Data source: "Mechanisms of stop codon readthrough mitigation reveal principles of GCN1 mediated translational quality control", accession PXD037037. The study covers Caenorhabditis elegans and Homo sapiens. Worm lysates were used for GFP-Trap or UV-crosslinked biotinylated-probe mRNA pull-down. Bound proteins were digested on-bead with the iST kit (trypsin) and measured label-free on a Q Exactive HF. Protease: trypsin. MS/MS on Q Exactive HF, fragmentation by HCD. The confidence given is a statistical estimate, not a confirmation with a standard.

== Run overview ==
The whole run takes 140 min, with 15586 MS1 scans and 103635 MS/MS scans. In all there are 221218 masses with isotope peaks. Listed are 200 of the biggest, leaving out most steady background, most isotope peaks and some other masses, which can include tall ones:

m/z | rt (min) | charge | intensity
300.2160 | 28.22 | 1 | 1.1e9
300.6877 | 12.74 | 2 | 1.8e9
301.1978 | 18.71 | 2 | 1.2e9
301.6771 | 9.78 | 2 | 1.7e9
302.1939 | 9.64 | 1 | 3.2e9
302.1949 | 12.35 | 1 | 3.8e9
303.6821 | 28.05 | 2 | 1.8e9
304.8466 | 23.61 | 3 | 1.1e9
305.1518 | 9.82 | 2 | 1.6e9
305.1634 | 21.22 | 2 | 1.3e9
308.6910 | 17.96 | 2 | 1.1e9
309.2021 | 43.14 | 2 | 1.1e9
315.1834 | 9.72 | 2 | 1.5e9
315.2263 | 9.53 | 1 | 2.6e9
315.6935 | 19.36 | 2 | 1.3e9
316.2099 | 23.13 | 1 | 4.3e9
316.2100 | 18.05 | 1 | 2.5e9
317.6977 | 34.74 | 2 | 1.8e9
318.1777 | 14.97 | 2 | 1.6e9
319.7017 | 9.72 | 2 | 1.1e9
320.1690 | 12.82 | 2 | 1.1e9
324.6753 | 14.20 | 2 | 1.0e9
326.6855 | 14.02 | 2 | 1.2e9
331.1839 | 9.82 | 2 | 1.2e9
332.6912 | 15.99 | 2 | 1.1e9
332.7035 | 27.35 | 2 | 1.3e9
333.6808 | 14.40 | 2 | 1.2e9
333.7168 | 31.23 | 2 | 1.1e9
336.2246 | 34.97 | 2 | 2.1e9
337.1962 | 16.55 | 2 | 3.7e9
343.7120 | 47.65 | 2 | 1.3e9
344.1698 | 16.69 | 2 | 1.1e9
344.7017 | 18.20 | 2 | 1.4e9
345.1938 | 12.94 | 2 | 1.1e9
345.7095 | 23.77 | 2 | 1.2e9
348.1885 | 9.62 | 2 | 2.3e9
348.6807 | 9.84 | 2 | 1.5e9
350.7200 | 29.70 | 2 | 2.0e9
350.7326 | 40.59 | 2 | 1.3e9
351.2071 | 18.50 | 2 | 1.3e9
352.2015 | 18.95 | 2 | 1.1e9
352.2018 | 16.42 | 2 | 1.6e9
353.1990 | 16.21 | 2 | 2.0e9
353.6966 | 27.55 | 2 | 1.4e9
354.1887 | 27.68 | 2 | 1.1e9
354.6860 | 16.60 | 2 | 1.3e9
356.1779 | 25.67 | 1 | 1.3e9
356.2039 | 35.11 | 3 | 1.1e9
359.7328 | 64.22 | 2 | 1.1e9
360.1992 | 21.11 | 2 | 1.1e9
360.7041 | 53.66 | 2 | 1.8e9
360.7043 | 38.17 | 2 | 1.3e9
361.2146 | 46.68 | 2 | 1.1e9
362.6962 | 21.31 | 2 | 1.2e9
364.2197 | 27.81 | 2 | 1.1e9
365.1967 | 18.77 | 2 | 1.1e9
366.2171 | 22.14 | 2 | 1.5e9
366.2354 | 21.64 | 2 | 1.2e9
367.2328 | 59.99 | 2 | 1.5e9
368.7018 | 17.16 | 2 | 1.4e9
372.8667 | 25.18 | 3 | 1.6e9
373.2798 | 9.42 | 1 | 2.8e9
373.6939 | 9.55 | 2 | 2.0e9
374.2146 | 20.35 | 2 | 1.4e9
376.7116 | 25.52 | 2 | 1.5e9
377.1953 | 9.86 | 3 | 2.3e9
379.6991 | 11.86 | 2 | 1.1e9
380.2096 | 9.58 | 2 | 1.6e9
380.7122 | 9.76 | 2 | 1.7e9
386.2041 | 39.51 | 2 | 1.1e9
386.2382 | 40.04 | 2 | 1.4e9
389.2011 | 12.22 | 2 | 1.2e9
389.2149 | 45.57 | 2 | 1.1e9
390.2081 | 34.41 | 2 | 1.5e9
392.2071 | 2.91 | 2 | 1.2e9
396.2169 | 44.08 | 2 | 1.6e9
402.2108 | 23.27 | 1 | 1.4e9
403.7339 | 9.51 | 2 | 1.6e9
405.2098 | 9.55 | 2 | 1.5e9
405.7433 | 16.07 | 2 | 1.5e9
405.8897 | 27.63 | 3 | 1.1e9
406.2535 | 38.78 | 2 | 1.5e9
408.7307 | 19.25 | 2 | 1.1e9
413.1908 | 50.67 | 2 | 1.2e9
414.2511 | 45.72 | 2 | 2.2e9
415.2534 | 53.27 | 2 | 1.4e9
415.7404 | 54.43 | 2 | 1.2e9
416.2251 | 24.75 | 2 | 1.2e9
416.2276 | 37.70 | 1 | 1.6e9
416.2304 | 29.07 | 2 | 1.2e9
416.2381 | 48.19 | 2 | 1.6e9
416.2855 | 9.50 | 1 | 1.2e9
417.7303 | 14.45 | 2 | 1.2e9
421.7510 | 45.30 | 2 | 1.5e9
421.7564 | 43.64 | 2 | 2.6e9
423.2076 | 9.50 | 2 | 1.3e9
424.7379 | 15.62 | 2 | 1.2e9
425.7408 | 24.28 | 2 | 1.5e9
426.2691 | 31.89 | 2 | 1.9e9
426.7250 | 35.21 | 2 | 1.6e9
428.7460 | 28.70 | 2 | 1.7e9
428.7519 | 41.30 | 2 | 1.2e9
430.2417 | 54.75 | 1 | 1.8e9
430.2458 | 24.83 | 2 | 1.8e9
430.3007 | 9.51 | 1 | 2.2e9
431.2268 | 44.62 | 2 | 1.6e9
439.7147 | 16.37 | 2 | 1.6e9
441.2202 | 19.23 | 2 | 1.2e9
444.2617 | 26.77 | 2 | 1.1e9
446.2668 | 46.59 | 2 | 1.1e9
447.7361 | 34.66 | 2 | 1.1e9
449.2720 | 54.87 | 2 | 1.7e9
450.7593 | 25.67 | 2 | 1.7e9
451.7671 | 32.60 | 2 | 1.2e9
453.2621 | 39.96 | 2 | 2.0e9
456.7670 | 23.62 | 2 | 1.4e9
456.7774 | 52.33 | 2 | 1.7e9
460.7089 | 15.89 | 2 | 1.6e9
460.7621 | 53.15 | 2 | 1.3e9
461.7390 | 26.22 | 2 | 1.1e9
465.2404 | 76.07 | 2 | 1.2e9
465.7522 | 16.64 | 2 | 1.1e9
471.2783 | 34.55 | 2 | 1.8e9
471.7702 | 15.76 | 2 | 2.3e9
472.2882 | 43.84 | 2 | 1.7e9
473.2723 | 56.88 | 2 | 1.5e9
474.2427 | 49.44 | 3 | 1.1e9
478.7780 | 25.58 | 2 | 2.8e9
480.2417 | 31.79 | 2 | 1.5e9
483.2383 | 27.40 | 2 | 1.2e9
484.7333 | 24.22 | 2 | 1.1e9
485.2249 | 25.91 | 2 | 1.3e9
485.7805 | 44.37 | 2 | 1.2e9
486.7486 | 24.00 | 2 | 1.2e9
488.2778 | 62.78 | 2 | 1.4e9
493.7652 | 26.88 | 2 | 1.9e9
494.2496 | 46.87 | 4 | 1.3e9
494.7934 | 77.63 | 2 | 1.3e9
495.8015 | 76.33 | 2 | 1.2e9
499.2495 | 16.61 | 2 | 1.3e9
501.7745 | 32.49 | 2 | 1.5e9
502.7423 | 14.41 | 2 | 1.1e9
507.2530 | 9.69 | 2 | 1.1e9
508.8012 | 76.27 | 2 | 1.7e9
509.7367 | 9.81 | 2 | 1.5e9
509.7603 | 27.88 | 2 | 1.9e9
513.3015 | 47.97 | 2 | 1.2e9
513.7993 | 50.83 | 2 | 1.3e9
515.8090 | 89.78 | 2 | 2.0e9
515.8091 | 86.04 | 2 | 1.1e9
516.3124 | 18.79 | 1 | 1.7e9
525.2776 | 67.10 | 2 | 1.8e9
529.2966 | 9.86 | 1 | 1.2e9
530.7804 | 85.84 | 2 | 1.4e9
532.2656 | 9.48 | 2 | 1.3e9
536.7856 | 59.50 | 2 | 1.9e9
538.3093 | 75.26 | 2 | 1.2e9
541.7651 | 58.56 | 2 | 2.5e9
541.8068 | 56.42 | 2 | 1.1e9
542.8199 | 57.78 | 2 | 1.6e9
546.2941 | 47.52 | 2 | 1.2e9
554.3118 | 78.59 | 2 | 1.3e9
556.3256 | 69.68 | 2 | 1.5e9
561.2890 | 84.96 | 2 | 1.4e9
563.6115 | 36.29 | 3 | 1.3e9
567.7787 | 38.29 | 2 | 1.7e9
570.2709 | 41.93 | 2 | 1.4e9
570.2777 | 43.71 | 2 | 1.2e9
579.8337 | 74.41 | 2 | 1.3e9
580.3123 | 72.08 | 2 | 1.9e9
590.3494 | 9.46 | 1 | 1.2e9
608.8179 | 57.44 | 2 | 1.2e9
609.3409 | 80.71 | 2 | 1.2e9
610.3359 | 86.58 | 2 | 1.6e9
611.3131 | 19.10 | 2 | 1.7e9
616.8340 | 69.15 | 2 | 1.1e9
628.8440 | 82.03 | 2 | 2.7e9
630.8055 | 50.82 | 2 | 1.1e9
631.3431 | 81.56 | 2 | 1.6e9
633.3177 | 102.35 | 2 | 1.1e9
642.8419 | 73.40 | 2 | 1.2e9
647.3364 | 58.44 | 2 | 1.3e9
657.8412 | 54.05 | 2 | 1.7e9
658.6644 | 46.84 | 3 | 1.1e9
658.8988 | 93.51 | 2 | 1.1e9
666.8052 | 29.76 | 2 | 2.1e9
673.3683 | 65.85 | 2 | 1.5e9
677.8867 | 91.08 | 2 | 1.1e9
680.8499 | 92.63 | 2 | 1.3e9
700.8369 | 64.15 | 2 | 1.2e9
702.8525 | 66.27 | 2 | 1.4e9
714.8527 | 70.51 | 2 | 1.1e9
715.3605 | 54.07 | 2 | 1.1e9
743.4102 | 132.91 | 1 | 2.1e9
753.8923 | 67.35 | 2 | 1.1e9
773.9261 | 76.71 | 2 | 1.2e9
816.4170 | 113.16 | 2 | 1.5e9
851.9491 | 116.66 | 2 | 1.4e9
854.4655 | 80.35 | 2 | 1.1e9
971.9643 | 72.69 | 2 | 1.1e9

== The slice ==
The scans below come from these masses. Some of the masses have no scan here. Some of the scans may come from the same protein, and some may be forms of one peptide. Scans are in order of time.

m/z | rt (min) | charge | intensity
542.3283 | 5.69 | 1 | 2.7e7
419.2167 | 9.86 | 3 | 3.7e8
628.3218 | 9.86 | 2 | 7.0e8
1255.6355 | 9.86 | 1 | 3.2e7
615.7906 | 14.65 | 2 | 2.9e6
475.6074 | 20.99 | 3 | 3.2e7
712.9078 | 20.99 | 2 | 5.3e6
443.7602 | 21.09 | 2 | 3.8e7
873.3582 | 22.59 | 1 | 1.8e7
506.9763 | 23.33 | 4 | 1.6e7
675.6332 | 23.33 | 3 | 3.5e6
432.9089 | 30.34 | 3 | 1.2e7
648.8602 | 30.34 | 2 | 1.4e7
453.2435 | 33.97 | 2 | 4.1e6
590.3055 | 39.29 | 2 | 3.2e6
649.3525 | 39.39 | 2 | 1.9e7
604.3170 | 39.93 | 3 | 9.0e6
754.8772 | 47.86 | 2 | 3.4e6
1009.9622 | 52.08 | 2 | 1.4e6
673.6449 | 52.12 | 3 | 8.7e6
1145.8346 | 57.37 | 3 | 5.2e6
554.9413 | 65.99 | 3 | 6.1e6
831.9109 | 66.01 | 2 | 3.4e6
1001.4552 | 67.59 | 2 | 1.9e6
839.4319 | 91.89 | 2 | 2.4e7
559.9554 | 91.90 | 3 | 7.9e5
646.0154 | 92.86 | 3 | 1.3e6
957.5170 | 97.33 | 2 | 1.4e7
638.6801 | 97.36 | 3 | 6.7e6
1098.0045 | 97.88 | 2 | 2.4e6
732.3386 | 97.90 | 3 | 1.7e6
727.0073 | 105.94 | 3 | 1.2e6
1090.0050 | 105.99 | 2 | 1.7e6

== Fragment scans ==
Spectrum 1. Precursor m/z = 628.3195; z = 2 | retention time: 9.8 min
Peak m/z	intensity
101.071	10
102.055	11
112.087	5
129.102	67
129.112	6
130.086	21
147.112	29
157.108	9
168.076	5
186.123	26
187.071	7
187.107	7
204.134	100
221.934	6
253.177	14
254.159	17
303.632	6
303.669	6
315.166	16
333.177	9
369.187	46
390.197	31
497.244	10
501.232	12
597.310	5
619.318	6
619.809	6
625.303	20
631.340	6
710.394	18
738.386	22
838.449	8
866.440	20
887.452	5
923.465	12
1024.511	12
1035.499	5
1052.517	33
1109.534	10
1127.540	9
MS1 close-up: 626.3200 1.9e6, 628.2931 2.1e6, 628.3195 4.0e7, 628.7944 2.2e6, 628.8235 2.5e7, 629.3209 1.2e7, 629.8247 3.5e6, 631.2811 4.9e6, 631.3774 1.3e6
Putative peptide: RPDQQLQGEGK, 99%
Assigned peaks: 147.112 (y1) | 204.134 (y2) | 333.177 (y3) | 390.197 (y4) | 631.340 (y6) | 887.452 (y8) | 254.159 (b2) | 369.187 (b3) | 497.244 (b4) | 625.303 (b5) | 738.386 (b6) | 866.440 (b7) | 923.465 (b8) | 1052.517 (b9) | 1109.534 (b10) | 129.102 (y1-H2O) | 130.086 (y1-NH3) | 186.123 (y2-H2O) | 187.107 (y2-NH3) | 315.166 (y3-H2O) | 501.232 (y5-NH3) | 129.112 (a1) | 597.310 (a5) | 710.394 (a6) | 838.449 (a7) | 1024.511 (a9) | 619.318 (precursor-H2O^2) | 619.809 (precursor-NH3^2) | 187.071 (int(GE)) | 101.071 (imm. Q) | 102.055 (imm. E) | 112.087 (imm. R-NH3)

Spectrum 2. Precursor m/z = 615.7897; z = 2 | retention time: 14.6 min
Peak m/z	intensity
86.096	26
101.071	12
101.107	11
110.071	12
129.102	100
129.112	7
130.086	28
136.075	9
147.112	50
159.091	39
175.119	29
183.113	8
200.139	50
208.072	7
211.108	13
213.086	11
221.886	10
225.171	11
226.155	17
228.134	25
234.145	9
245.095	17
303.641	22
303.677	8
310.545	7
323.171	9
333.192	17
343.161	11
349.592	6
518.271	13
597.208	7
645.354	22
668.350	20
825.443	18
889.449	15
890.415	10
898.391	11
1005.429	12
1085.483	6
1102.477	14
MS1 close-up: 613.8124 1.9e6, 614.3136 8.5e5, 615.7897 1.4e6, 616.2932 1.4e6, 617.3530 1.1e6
Putative peptide: KPN[Deamidated]EGADGQWK, 95%
Assigned peaks: 147.112 (y1) | 333.192 (y2) | 518.271 (y4) | 1005.429 (y9) | 1102.477 (y10) | 226.155 (b2) | 898.391 (b9) | 129.102 (y1-H2O) | 130.086 (y1-NH3) | 323.171 (b3-H2O) | 101.107 (a1) | 101.071 (imm. Q) | 159.091 (imm. W)

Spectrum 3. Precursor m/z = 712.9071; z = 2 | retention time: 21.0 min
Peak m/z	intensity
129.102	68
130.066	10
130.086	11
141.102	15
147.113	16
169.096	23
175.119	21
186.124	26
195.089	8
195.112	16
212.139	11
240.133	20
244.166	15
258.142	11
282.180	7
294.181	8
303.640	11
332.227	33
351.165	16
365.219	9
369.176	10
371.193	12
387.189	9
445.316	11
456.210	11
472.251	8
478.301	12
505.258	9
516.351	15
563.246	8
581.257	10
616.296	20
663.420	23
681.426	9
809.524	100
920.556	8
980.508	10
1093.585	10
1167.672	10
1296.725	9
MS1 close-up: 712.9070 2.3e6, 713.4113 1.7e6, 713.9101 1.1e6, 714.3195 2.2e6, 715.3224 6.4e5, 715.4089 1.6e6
Putative peptide: KEETQPPVALK[Carbamidomethyl]K, 90%
Assigned peaks: 147.113 (y1) | 332.227 (y2) | 445.316 (y3) | 516.351 (y4) | 809.524 (y7) | 1167.672 (y10) | 1296.725 (y11) | 258.142 (b2) | 387.189 (b3) | 616.296 (b5) | 980.508 (b9) | 1093.585 (b10) | 129.102 (y1-H2O) | 130.086 (y1-NH3) | 920.556 (y8-NH3) | 240.133 (b2-H2O) | 369.176 (b3-H2O) | 195.112 (int(PP)) | 294.181 (int(PPV)) | 365.219 (int(PPVA)) | 456.210 (int(ETQP)) | 478.301 (int(PPVAL)) | 663.420 (int(PPVALK[Carbamidomethyl]))

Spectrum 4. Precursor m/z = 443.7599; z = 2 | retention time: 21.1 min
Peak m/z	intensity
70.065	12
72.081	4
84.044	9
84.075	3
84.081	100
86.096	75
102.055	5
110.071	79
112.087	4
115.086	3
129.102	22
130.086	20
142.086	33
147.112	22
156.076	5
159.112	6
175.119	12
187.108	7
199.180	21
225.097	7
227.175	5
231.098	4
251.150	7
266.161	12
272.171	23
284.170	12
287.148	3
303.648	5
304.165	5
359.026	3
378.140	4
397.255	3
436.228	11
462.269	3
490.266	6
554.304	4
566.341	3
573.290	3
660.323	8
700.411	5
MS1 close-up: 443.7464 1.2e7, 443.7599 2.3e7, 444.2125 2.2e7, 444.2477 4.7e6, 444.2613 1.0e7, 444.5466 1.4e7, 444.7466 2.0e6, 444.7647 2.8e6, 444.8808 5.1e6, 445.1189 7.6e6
Putative peptide: K[Carboxymethyl]GFVLHK, 70%; something unlisted, 30%
Assigned peaks: 147.112 (y1) | 284.170 (y2) | 397.255 (y3) | 700.411 (y6) | 490.266 (b4) | 129.102 (y1-H2O) | 130.086 (y1-NH3) | 266.161 (y2-H2O) | 159.112 (a1) | 462.269 (a4) | 251.150 (int(LH)) | 304.165 (int(GFV)) | 72.081 (imm. V) | 84.081 (imm. K-NH3) | 86.096 (imm. L/I) | 110.071 (imm. H)

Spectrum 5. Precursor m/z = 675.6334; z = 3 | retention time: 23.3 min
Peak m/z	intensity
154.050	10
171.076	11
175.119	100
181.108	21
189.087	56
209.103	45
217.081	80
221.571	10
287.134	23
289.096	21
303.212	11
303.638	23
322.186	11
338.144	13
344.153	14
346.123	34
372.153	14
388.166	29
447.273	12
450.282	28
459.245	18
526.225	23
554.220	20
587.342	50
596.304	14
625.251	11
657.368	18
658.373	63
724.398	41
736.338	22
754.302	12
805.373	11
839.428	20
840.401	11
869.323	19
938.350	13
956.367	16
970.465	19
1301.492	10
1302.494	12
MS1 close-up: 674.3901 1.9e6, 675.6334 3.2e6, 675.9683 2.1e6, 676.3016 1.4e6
Putative peptide: SEEAHAEDSVMDHHFRK, 99%
Assigned peaks: 303.212 (y2) | 450.282 (y3) | 587.342 (y4) | 724.398 (y5) | 839.428 (y6) | 970.465 (y7) | 736.338 (y12^2) | 217.081 (b2) | 346.123 (b3) | 554.220 (b5) | 625.251 (b6) | 754.302 (b7) | 869.323 (b8) | 956.367 (b9) | 1301.492 (b12) | 938.350 (b9-H2O) | 189.087 (a2) | 526.225 (a5) | 181.108 (int(AH-CO)) | 209.103 (int(AH)) | 338.144 (int(EAH)) | 1302.494 (b12 isotope)

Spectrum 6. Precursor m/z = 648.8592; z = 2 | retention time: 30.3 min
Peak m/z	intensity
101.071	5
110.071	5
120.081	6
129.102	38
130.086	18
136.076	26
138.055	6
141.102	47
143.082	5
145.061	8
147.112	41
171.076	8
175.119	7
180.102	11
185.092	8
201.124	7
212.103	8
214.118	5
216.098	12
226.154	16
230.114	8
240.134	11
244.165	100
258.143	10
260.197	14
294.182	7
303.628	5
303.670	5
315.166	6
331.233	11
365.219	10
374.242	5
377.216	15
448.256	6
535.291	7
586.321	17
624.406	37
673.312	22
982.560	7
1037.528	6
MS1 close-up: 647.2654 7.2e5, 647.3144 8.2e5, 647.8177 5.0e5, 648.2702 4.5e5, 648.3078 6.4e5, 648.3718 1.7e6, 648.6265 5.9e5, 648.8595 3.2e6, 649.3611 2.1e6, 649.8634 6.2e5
Putative peptide: K[Carbamidomethyl]EETQPPVALK, 40%; KE[Carbamidomethyl]ETQPPVALK, 25%; KEE[Carbamidomethyl]TQPPVALK, 5%; something unlisted, 30%
The fragments leave the site open.
Assigned peaks (best match): 147.112 (y1) | 260.197 (y2) | 331.233 (y3) | 624.406 (y6) | 982.560 (y9) | 315.166 (b2) | 673.312 (b5) | 1037.528 (b9) | 129.102 (y1-H2O) | 130.086 (y1-NH3) | 294.182 (int(PPV)) | 365.219 (int(PPVA)) | 101.071 (imm. Q)

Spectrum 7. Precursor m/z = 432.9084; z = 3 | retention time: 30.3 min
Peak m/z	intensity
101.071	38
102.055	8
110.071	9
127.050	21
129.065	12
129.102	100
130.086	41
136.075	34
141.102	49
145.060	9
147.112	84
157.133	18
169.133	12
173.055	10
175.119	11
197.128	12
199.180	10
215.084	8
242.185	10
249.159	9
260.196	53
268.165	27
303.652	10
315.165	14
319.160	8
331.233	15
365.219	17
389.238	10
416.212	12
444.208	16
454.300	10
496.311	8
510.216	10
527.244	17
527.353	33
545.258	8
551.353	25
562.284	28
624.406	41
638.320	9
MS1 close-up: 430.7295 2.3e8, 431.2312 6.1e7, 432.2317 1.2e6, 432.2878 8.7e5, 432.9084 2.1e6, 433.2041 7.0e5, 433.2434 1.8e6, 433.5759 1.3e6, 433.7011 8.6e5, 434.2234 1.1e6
Putative peptide: K[Carbamidomethyl]EETQPPVALK, 35%; [Carbamidomethyl]-KEETQPPVALK, 30%; KE[Carbamidomethyl]ETQPPVALK, 5%; something unlisted, 30%
The fragments leave the site open.
Assigned peaks (best match): 147.112 (y1) | 260.196 (y2) | 331.233 (y3) | 527.353 (y5) | 624.406 (y6) | 315.165 (b2) | 444.208 (b3) | 545.258 (b4) | 129.102 (y1-H2O) | 130.086 (y1-NH3) | 242.185 (y2-H2O) | 527.244 (b4-H2O) | 416.212 (a3) | 268.165 (int(PVA)) | 365.219 (int(PPVA)) | 101.071 (imm. Q) | 102.055 (imm. E)

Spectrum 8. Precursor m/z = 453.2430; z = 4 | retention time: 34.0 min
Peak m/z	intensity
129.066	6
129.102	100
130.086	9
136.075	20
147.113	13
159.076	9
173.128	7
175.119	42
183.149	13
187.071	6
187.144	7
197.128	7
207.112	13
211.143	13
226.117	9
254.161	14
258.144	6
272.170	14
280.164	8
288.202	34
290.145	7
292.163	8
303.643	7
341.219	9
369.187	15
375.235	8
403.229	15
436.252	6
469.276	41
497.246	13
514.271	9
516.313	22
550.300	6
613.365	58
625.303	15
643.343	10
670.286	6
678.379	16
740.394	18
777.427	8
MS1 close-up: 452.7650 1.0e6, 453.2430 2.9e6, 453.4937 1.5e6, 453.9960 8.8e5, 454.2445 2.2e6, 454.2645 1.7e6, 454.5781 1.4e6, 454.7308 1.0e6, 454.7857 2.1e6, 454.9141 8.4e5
Compared with scan 1, this peptide measures about 554.32 Da heavier. The peaks in common include scan 1's b2, b3, b4 and b5.
Putative peptide: RPDQQLQGEGK[Carbamidomethyl]IIDR, 65%; something unlisted, 35%
Assigned peaks: 175.119 (y1) | 290.145 (y2) | 403.229 (y3) | 516.313 (y4) | 254.161 (b2) | 369.187 (b3) | 497.246 (b4) | 625.303 (b5)

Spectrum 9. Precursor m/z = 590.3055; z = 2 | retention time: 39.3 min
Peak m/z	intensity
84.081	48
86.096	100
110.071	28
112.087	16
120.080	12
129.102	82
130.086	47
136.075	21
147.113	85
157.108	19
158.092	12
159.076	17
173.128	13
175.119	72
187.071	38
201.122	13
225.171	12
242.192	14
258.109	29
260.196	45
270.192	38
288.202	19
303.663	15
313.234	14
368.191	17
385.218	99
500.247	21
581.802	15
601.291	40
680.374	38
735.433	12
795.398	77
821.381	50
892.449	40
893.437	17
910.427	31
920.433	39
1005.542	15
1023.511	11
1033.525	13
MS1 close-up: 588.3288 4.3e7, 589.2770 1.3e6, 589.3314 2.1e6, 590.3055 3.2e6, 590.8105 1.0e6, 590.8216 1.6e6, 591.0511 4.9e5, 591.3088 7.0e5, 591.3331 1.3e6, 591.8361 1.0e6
Putative peptide: RLDDFWSLK, 90%
Assigned peaks: 147.113 (y1) | 260.196 (y2) | 680.374 (y5) | 795.398 (y6) | 910.427 (y7) | 1023.511 (y8) | 270.192 (b2) | 385.218 (b3) | 500.247 (b4) | 920.433 (b7) | 129.102 (y1-H2O) | 130.086 (y1-NH3) | 368.191 (b3-NH3) | 581.802 (precursor-NH3^2) | 173.128 (int(SL-CO)) | 201.122 (int(SL)) | 84.081 (imm. K-NH3) | 86.096 (imm. L/I) | 112.087 (imm. R-NH3) | 120.080 (imm. F)

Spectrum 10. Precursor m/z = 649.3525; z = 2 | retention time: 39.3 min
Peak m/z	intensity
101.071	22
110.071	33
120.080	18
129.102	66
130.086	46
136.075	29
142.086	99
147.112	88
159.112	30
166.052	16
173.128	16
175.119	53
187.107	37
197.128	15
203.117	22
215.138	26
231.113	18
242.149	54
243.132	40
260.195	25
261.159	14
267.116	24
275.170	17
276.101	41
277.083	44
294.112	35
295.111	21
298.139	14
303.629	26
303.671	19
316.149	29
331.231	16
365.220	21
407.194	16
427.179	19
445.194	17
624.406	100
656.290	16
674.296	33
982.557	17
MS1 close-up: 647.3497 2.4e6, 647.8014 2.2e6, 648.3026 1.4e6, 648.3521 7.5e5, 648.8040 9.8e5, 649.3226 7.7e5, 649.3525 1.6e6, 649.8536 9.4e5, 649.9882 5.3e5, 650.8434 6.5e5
Putative peptide: K[Carboxymethyl]EETQPPVALK, 75%; something unlisted, 25%
Assigned peaks: 147.112 (y1) | 260.195 (y2) | 331.231 (y3) | 624.406 (y6) | 982.557 (y9) | 316.149 (b2) | 445.194 (b3) | 674.296 (b5) | 129.102 (y1-H2O) | 130.086 (y1-NH3) | 298.139 (b2-H2O) | 427.179 (b3-H2O) | 656.290 (b5-H2O) | 159.112 (a1) | 365.220 (int(PPVA)) | 101.071 (imm. Q)

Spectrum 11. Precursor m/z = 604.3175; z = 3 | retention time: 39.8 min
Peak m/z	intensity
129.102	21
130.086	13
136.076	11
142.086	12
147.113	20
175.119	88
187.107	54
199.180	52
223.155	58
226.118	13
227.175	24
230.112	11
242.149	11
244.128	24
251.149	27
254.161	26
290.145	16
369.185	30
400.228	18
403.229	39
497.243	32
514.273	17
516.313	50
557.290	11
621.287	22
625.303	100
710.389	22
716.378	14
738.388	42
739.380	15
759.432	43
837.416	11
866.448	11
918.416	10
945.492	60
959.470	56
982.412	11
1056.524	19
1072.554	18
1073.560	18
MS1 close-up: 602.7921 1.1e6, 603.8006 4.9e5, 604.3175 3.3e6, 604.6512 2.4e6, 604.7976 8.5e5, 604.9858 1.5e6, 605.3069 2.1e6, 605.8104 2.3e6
Relative to scan 1, the neutral mass is about 555.31 Da heavier. Shared peaks include scan 1's b2, b3, b4, b5, b6 and b7. Shifted by that mass: scan 1's y2 to 759.432 (y6 here), y4 to 945.492 (y8 here).
Putative peptide: RPDQQLQGEGK[Carboxymethyl]IIDR, 75%; something unlisted, 25%
Assigned peaks: 175.119 (y1) | 290.145 (y2) | 403.229 (y3) | 516.313 (y4) | 759.432 (y6) | 945.492 (y8) | 1073.560 (y9) | 254.161 (b2) | 369.185 (b3) | 497.243 (b4) | 625.303 (b5) | 738.388 (b6) | 866.448 (b7) | 1056.524 (y9-NH3) | 710.389 (a6) | 199.180 (int(II-CO)) | 227.175 (int(II)) | 242.149 (int(QL)) | 244.128 (int(GK[Carboxymethyl]))

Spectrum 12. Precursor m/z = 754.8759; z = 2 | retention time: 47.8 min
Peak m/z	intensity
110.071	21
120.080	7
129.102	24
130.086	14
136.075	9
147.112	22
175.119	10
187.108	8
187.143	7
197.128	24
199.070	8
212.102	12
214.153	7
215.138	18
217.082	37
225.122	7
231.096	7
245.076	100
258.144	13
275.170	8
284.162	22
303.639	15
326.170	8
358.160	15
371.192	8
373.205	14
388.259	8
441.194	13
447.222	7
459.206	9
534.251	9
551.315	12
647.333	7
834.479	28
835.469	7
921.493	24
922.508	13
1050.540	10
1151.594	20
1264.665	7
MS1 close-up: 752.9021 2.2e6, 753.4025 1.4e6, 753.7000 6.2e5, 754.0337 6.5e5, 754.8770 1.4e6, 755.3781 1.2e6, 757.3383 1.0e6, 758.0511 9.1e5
Putative peptide: DELTESPK[Carboxymethyl]YIQK, 75%; something unlisted, 25%
Assigned peaks: 147.112 (y1) | 275.170 (y2) | 388.259 (y3) | 551.315 (y4) | 834.479 (y6) | 921.493 (y7) | 1050.540 (y8) | 1151.594 (y9) | 1264.665 (y10) | 245.076 (b2) | 358.160 (b3) | 459.206 (b4) | 129.102 (y1-H2O) | 130.086 (y1-NH3) | 258.144 (y2-NH3) | 441.194 (b4-H2O) | 217.082 (a2) | 187.143 (int(LT-CO)) | 197.128 (int(LT-H2O)) | 215.138 (int(LT)) | 231.096 (int(TE)) | 284.162 (int(PK[Carboxymethyl])) | 371.192 (int(SPK[Carboxymethyl])) | 447.222 (int(PK[Carboxymethyl]Y)) | 534.251 (int(SPK[Carboxymethyl]Y)) | 136.075 (imm. Y)

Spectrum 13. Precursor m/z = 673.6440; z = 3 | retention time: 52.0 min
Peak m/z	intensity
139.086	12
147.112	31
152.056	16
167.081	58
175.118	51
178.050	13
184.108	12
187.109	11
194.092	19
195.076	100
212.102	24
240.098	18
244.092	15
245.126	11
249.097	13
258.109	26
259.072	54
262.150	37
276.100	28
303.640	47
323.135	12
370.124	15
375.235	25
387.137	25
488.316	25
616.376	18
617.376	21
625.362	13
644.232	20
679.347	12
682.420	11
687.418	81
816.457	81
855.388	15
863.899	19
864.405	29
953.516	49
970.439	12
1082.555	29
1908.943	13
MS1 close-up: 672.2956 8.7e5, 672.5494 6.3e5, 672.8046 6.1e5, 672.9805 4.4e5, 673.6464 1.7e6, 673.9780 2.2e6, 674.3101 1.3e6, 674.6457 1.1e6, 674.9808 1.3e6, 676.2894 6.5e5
Putative peptide: QM[Oxidation]QEEFQEHEAQLLSR, 99%
Assigned peaks: 175.118 (y1) | 262.150 (y2) | 375.235 (y3) | 488.316 (y4) | 616.376 (y5) | 687.418 (y6) | 816.457 (y7) | 953.516 (y8) | 1082.555 (y9) | 679.347 (y11^2) | 276.100 (b2) | 245.126 (y2-NH3) | 863.899 (y14-NH3^2) | 212.102 (b2-CH4SO) | 259.072 (b2-NH3) | 387.137 (b3-NH3) | 644.232 (b5-H2O) | 240.098 (int(QE-H2O)) | 258.109 (int(QE)) | 864.405 (y14-NH3^2 isotope)

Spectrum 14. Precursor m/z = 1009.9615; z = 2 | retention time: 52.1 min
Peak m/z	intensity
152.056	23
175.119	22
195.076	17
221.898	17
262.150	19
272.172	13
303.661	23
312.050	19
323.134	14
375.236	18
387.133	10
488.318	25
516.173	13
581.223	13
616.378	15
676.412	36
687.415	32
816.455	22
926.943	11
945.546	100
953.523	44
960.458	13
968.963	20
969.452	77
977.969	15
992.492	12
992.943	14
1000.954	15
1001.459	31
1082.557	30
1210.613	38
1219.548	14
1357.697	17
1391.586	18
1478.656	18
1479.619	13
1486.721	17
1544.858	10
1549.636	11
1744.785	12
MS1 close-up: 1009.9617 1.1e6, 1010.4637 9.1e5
Same neutral mass as scan 13, at another charge and at about the same time. Recurring here: that scan's y2, y3, y4, y5, y6, y7, y8 and y9.
Putative peptide: QM[Oxidation]QEEFQEHEAQLLSR, 99%
Assigned peaks: 175.119 (y1) | 262.150 (y2) | 375.236 (y3) | 488.318 (y4) | 616.378 (y5) | 687.415 (y6) | 816.455 (y7) | 953.523 (y8) | 1082.557 (y9) | 1210.613 (y10) | 1357.697 (y11) | 1486.721 (y12) | 387.133 (b3-NH3) | 516.173 (b4-NH3) | 977.969 (precursor-CH4SO^2) | 1000.954 (precursor-H2O^2) | 1001.459 (precursor-NH3^2)

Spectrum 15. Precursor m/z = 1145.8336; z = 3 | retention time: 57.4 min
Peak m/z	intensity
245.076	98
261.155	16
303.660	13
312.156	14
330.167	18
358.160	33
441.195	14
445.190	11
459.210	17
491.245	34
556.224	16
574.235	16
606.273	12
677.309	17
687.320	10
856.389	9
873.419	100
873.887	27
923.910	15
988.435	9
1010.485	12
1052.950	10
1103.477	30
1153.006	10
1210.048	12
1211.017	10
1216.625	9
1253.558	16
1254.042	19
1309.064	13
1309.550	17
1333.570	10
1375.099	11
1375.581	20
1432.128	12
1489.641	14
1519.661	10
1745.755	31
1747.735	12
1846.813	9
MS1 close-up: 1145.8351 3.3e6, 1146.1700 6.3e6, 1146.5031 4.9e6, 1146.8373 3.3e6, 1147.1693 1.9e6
Putative peptide: DELTDLDQSNVTEETPEGEEH[Carbamidomethyl]HPVADTENK, 55%; DELTDLDQSNVTEETPEGE[Carbamidomethyl]EHHPVADTENK, 10%; DELTDLDQSNVTEETPEGEE[Carbamidomethyl]HHPVADTENK, 10%; something unlisted, 25%
The fragments leave the site open.
Assigned peaks (best match): 261.155 (y2) | 491.245 (y4) | 606.273 (y5) | 677.309 (y6) | 873.419 (y8) | 1010.485 (y9) | 1519.661 (y13) | 1745.755 (y15) | 1846.813 (y16) | 923.910 (y16^2) | 988.435 (y17^2) | 1052.950 (y18^2) | 1103.477 (y19^2) | 1153.006 (y20^2) | 1210.048 (y21^2) | 1253.558 (y22^2) | 1375.099 (y24^2) | 245.076 (b2) | 358.160 (b3) | 459.210 (b4) | 574.235 (b5) | 687.320 (b6) | 856.389 (y8-NH3) | 1309.064 (y23-NH3^2) | 441.195 (b4-H2O) | 556.224 (b5-H2O) | 330.167 (a3) | 445.190 (int(TDLD))

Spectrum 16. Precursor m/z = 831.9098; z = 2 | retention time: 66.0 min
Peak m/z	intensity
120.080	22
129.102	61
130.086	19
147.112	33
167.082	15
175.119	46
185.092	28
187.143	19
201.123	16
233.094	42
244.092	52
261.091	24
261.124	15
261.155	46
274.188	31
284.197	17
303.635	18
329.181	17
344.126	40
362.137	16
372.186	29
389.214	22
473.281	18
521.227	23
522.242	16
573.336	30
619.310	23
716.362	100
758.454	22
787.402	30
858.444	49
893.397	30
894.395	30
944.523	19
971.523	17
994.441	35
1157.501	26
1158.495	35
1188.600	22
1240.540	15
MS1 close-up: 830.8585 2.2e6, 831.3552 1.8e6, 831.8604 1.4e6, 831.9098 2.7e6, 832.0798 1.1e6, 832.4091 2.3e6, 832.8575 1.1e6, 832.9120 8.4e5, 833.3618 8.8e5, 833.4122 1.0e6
Putative peptide: EMTLDEWK[Carbamidomethyl]AIQNK, 90%
Assigned peaks: 147.112 (y1) | 261.155 (y2) | 389.214 (y3) | 573.336 (y5) | 758.454 (y6) | 944.523 (y7) | 1188.600 (y9) | 261.091 (b2) | 362.137 (b3) | 129.102 (y1-H2O) | 130.086 (y1-NH3) | 372.186 (y3-NH3) | 344.126 (b3-H2O) | 233.094 (a2)

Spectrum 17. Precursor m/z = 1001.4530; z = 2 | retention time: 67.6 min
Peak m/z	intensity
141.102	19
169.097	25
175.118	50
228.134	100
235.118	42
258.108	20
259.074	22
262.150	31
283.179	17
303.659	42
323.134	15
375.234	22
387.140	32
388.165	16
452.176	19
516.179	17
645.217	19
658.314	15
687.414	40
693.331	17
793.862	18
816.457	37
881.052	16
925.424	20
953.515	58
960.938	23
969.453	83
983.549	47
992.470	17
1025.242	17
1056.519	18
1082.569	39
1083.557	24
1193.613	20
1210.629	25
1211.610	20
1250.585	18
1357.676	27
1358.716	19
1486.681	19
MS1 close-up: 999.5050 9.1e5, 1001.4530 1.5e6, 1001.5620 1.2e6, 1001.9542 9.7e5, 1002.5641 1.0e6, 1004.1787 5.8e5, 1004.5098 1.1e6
Relative to scan 14, the neutral mass is about 17.02 Da lighter. Shared peaks include scan 14's y1, y2, y3, y6, y7, y8 and y11.
Putative peptide: [Gln->pyro-Glu]-QM[Oxidation]QEEFQEHEAQLLSR, 99%
Assigned peaks: 175.118 (y1) | 262.150 (y2) | 375.234 (y3) | 687.414 (y6) | 816.457 (y7) | 953.515 (y8) | 1357.676 (y11) | 259.074 (b2) | 516.179 (b4) | 645.217 (b5) | 323.134 (b3-CH4SO) | 452.176 (b4-CH4SO) | 969.453 (precursor-CH4SO^2)

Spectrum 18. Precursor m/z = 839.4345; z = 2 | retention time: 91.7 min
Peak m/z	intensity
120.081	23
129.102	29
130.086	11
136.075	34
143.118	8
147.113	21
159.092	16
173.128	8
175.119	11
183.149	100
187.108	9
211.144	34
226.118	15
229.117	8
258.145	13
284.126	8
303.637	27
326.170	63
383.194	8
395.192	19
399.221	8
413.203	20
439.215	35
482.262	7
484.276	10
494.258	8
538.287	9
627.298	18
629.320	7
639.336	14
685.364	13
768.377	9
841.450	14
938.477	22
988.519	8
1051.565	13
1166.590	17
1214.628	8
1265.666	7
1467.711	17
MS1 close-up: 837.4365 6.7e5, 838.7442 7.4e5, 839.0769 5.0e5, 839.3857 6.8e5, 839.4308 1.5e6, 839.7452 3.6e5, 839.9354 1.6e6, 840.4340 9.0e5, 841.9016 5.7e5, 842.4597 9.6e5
Putative peptide: PLDSVDLGLETVYEK, 99%
Assigned peaks: 147.113 (y1) | 439.215 (y3) | 538.287 (y4) | 639.336 (y5) | 768.377 (y6) | 938.477 (y8) | 1051.565 (y9) | 1166.590 (y10) | 1265.666 (y11) | 1467.711 (y13) | 211.144 (b2) | 326.170 (b3) | 413.203 (b4) | 627.298 (b6) | 129.102 (y1-H2O) | 130.086 (y1-NH3) | 258.145 (y2-H2O) | 395.192 (b4-H2O) | 494.258 (b5-H2O) | 183.149 (a2) | 187.108 (int(SV)) | 229.117 (int(LD)) | 399.221 (int(DLGL)) | 136.075 (imm. Y)

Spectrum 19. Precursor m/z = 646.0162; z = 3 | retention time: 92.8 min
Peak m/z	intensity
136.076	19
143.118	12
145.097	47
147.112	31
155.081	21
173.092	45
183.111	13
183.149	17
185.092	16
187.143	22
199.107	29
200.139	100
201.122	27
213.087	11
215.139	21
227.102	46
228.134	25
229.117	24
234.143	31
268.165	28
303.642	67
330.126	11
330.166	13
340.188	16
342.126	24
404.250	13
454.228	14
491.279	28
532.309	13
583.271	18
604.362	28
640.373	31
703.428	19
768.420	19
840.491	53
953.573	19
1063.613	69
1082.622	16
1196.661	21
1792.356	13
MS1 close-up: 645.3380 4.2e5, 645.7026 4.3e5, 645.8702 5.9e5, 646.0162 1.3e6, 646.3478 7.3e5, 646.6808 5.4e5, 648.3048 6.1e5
Putative peptide: ATIDPELNEIHVLSGLSK, 99%
Assigned peaks: 147.112 (y1) | 234.143 (y2) | 404.250 (y4) | 491.279 (y5) | 604.362 (y6) | 703.428 (y7) | 840.491 (y8) | 953.573 (y9) | 1082.622 (y10) | 1196.661 (y11) | 768.420 (y14^2) | 173.092 (b2) | 155.081 (b2-H2O) | 268.165 (b3-H2O) | 145.097 (a2) | 330.166 (int(TID)) | 340.188 (int(PEL)) | 342.126 (int(DPE)) | 454.228 (int(PELN)) | 583.271 (int(PELNE))

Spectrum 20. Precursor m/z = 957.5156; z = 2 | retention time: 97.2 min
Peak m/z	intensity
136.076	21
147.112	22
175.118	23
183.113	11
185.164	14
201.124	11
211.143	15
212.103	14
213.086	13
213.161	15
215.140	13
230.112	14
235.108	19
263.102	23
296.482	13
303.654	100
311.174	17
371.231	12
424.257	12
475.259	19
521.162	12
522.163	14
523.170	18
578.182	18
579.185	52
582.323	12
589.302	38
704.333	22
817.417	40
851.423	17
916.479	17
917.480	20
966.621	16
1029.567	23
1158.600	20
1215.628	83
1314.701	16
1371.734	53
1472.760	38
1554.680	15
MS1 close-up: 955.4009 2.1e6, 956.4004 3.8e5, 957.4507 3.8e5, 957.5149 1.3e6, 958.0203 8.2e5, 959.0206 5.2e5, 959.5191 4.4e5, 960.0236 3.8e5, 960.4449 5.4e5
Putative peptide: VGATLTGVGELVLDNNSVR, 99%
Assigned peaks: 175.118 (y1) | 475.259 (y4) | 589.302 (y5) | 704.333 (y6) | 817.417 (y7) | 916.479 (y8) | 1029.567 (y9) | 1158.600 (y10) | 1215.628 (y11) | 1314.701 (y12) | 1371.734 (y13) | 1472.760 (y14) | 311.174 (b4-H2O) | 424.257 (b5-H2O) | 582.323 (b7-H2O) | 185.164 (int(LV-CO)) | 212.103 (int(GAT-H2O)) | 213.161 (int(LV)) | 215.140 (int(TL)) | 230.112 (int(GAT))

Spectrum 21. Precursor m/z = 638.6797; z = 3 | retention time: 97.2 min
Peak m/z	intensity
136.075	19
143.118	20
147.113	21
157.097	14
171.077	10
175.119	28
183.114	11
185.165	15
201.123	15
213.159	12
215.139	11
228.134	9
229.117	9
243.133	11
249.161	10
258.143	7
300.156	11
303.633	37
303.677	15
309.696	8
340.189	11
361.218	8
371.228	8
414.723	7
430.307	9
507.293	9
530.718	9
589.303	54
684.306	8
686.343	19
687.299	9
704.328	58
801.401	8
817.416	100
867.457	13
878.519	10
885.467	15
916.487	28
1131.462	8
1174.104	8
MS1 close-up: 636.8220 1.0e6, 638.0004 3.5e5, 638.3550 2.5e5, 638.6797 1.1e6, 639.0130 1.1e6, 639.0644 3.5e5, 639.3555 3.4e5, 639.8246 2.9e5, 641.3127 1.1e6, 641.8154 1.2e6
Same neutral mass as scan 20, at another charge and at about the same time. The peaks in common include scan 20's y1, y5, y6, y7 and y8.
Putative peptide: VGATLTGVGELVLDNNSVR, 99%
Assigned peaks: 175.119 (y1) | 361.218 (y3) | 589.303 (y5) | 704.328 (y6) | 817.416 (y7) | 916.487 (y8) | 157.097 (b2) | 228.134 (b3) | 885.467 (b10) | 687.299 (y6-NH3) | 867.457 (b10-H2O) | 185.165 (int(LV-CO)) | 201.123 (int(LD-CO)) | 213.159 (int(LV)) | 215.139 (int(TL)) | 229.117 (int(LD)) | 243.133 (int(EL)) | 258.143 (int(TGV)) | 300.156 (int(GEL)) | 371.228 (int(LTGV))

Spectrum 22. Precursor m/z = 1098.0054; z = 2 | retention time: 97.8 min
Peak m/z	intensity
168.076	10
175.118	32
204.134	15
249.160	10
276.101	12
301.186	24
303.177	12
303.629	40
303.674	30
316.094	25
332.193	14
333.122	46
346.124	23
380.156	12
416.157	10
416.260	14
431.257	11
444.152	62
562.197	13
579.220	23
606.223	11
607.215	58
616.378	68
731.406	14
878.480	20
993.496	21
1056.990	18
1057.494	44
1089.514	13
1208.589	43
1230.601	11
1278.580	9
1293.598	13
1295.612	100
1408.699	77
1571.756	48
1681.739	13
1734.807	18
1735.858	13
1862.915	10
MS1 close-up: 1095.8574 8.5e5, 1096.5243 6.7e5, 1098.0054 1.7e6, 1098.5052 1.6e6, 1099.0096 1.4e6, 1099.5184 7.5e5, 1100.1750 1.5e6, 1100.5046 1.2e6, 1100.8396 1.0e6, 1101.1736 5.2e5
Putative peptide: QGM[Oxidation]QYYLSSQDFDSLLQR, 99%
Assigned peaks: 175.118 (y1) | 303.177 (y2) | 416.260 (y3) | 616.378 (y5) | 731.406 (y6) | 878.480 (y7) | 993.496 (y8) | 1208.589 (y10) | 1295.612 (y11) | 1408.699 (y12) | 1571.756 (y13) | 1734.807 (y14) | 1862.915 (y15) | 333.122 (b3) | 1278.580 (y11-NH3) | 168.076 (b2-H2O) | 316.094 (b3-NH3) | 444.152 (b4-NH3) | 606.223 (b5-H2O) | 607.215 (b5-NH3) | 276.101 (int(M[Oxidation]Q))

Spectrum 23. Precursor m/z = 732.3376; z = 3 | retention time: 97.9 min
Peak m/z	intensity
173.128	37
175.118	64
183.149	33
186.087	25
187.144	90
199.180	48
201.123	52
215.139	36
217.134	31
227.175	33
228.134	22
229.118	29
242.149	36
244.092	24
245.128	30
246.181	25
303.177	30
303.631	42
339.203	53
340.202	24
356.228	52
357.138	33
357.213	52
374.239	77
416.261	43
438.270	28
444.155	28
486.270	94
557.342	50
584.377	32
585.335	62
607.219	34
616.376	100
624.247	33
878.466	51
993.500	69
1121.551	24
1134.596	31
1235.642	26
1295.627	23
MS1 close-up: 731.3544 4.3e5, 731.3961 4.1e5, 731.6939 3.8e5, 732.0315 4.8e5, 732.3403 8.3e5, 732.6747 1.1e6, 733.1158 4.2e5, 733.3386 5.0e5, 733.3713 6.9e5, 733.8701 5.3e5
Same neutral mass as scan 22, in a different charge state and at about the same time. Shared peaks include scan 22's y1, y2, y3, y5, y7, y8 and y11.
Putative peptide: QGM[Oxidation]QYYLSSQDFDSLLQR, 99%
Assigned peaks: 175.118 (y1) | 303.177 (y2) | 416.261 (y3) | 616.376 (y5) | 878.466 (y7) | 993.500 (y8) | 1121.551 (y9) | 1295.627 (y11) | 186.087 (b2) | 624.247 (b5) | 444.155 (b4-NH3) | 607.219 (b5-NH3)

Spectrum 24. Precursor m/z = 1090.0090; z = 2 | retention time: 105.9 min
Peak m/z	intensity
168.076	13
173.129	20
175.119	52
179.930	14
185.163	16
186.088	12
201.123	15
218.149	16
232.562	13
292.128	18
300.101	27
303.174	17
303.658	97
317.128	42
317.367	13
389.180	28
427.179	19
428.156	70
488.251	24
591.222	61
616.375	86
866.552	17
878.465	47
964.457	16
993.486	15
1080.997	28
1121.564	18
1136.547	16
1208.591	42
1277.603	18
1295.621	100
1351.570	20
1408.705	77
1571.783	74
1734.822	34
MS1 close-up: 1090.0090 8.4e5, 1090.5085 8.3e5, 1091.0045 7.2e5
Compared with scan 23, the neutral mass is about 15.99 Da lighter. Recurring here: that scan's b2, y1, y2, y5, y7, y8, y9 and y11.
Putative peptide: QGMQYYLSSQDFDSLLQR, 99%
Assigned peaks: 175.119 (y1) | 303.174 (y2) | 616.375 (y5) | 878.465 (y7) | 993.486 (y8) | 1121.564 (y9) | 1208.591 (y10) | 1295.621 (y11) | 1408.705 (y12) | 1571.783 (y13) | 1734.822 (y14) | 186.088 (b2) | 317.128 (b3) | 1277.603 (y11-H2O) | 168.076 (b2-H2O) | 300.101 (b3-NH3) | 427.179 (b4-H2O) | 428.156 (b4-NH3) | 591.222 (b5-NH3) | 1080.997 (precursor-H2O^2) | 173.129 (int(LS-CO)) | 201.123 (int(LS)) | 292.128 (int(QY))

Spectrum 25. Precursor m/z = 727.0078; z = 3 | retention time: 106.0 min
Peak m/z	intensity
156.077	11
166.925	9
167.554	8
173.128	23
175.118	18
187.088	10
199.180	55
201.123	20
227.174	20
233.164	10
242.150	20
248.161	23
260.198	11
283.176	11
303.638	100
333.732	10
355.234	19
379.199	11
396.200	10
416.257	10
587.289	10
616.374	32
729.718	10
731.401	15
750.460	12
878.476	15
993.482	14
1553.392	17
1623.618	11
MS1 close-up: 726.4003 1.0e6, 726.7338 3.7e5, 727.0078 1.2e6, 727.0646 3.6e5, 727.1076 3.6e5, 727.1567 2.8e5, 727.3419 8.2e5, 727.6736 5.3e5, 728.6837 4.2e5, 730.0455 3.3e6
Same neutral mass as scan 24, in a different charge state and at about the same time. Shared peaks include that scan's y1, y5, y7 and y8.
Putative peptide: QGMQYYLSSQDFDSLLQR, 90%
Assigned peaks: 175.118 (y1) | 416.257 (y3) | 616.374 (y5) | 731.401 (y6) | 878.476 (y7) | 993.482 (y8)

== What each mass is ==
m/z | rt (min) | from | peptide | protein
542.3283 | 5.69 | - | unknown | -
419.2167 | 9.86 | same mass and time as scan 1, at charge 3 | RPDQQLQGEGK | SERBP1
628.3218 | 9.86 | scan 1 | RPDQQLQGEGK | SERBP1
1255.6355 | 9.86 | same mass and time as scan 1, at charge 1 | RPDQQLQGEGK | SERBP1
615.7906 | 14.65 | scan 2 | KPN[Deamidated]EGADGQWK | SERBP1
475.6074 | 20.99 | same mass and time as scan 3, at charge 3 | KEETQPPVALK[Carbamidomethyl]K | SERBP1
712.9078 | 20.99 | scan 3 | KEETQPPVALK[Carbamidomethyl]K | SERBP1
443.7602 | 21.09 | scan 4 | K[Carboxymethyl]GFVLHK (uncertain) | SERBP1, if the peptide is right
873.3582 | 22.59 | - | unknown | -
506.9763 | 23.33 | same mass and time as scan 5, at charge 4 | SEEAHAEDSVMDHHFRK | SERBP1
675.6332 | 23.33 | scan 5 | SEEAHAEDSVMDHHFRK | SERBP1
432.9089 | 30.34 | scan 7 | K[Carbamidomethyl]EETQPPVALK (only a guess) | SERBP1, if the peptide is right
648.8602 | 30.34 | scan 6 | K[Carbamidomethyl]EETQPPVALK (only a guess) | SERBP1, if the peptide is right
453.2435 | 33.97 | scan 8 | RPDQQLQGEGK[Carbamidomethyl]IIDR (uncertain) | SERBP1, if the peptide is right
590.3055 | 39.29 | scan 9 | RLDDFWSLK | MKLN1
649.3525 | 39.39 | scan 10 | K[Carboxymethyl]EETQPPVALK (uncertain) | SERBP1, if the peptide is right
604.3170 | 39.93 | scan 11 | RPDQQLQGEGK[Carboxymethyl]IIDR (uncertain) | SERBP1, if the peptide is right
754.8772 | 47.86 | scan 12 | DELTESPK[Carboxymethyl]YIQK (uncertain) | SERBP1, if the peptide is right
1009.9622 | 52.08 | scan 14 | QM[Oxidation]QEEFQEHEAQLLSR | MUL1
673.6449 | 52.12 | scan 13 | QM[Oxidation]QEEFQEHEAQLLSR | MUL1
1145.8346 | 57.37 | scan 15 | DELTDLDQSNVTEETPEGEEH[Carbamidomethyl]HPVADTENK (uncertain) | a variant or close relative of SERBP1, if the peptide is right
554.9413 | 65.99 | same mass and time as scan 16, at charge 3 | EMTLDEWK[Carbamidomethyl]AIQNK | SERBP1
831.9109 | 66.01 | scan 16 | EMTLDEWK[Carbamidomethyl]AIQNK | SERBP1
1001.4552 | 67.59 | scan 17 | [Gln->pyro-Glu]-QM[Oxidation]QEEFQEHEAQLLSR | MUL1
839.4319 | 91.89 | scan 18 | PLDSVDLGLETVYEK | MUL1
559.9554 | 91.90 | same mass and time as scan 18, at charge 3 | PLDSVDLGLETVYEK | MUL1
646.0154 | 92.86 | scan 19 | ATIDPELNEIHVLSGLSK | MKLN1
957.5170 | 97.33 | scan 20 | VGATLTGVGELVLDNNSVR | MUL1
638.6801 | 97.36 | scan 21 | VGATLTGVGELVLDNNSVR | MUL1
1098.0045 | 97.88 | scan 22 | QGM[Oxidation]QYYLSSQDFDSLLQR | MUL1
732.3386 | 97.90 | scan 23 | QGM[Oxidation]QYYLSSQDFDSLLQR | MUL1
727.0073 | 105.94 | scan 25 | QGMQYYLSSQDFDSLLQR | MUL1
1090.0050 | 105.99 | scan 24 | QGMQYYLSSQDFDSLLQR | MUL1

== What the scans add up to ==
- Scans 1, 2, 3, 5 and 16: 5 peptides of SERPINE1 mRNA-binding protein 1 (SERBP1, Q8NC51, Homo sapiens). These scans cover residues 92-103, 112-122, 287-299, 310-320 and 330-346 of its 408 residues. Scans 4, 6, 7, 8, 10, 11, 12 and 15 may belong here too.
- Scans 9 and 19: 2 peptides of Muskelin (MKLN1, Q9UL63, Homo sapiens). These scans cover residues 518-535 and 614-622 of its 735 residues.
- Scans 13, 14, 17, 18, 20, 21, 22, 23, 24 and 25: 4 peptides of Mitochondrial ubiquitin ligase activator of NFKB 1 (MUL1, Q969V5, Homo sapiens). These scans cover residues 144-158, 191-209, 215-232 and 274-289 of its 352 residues.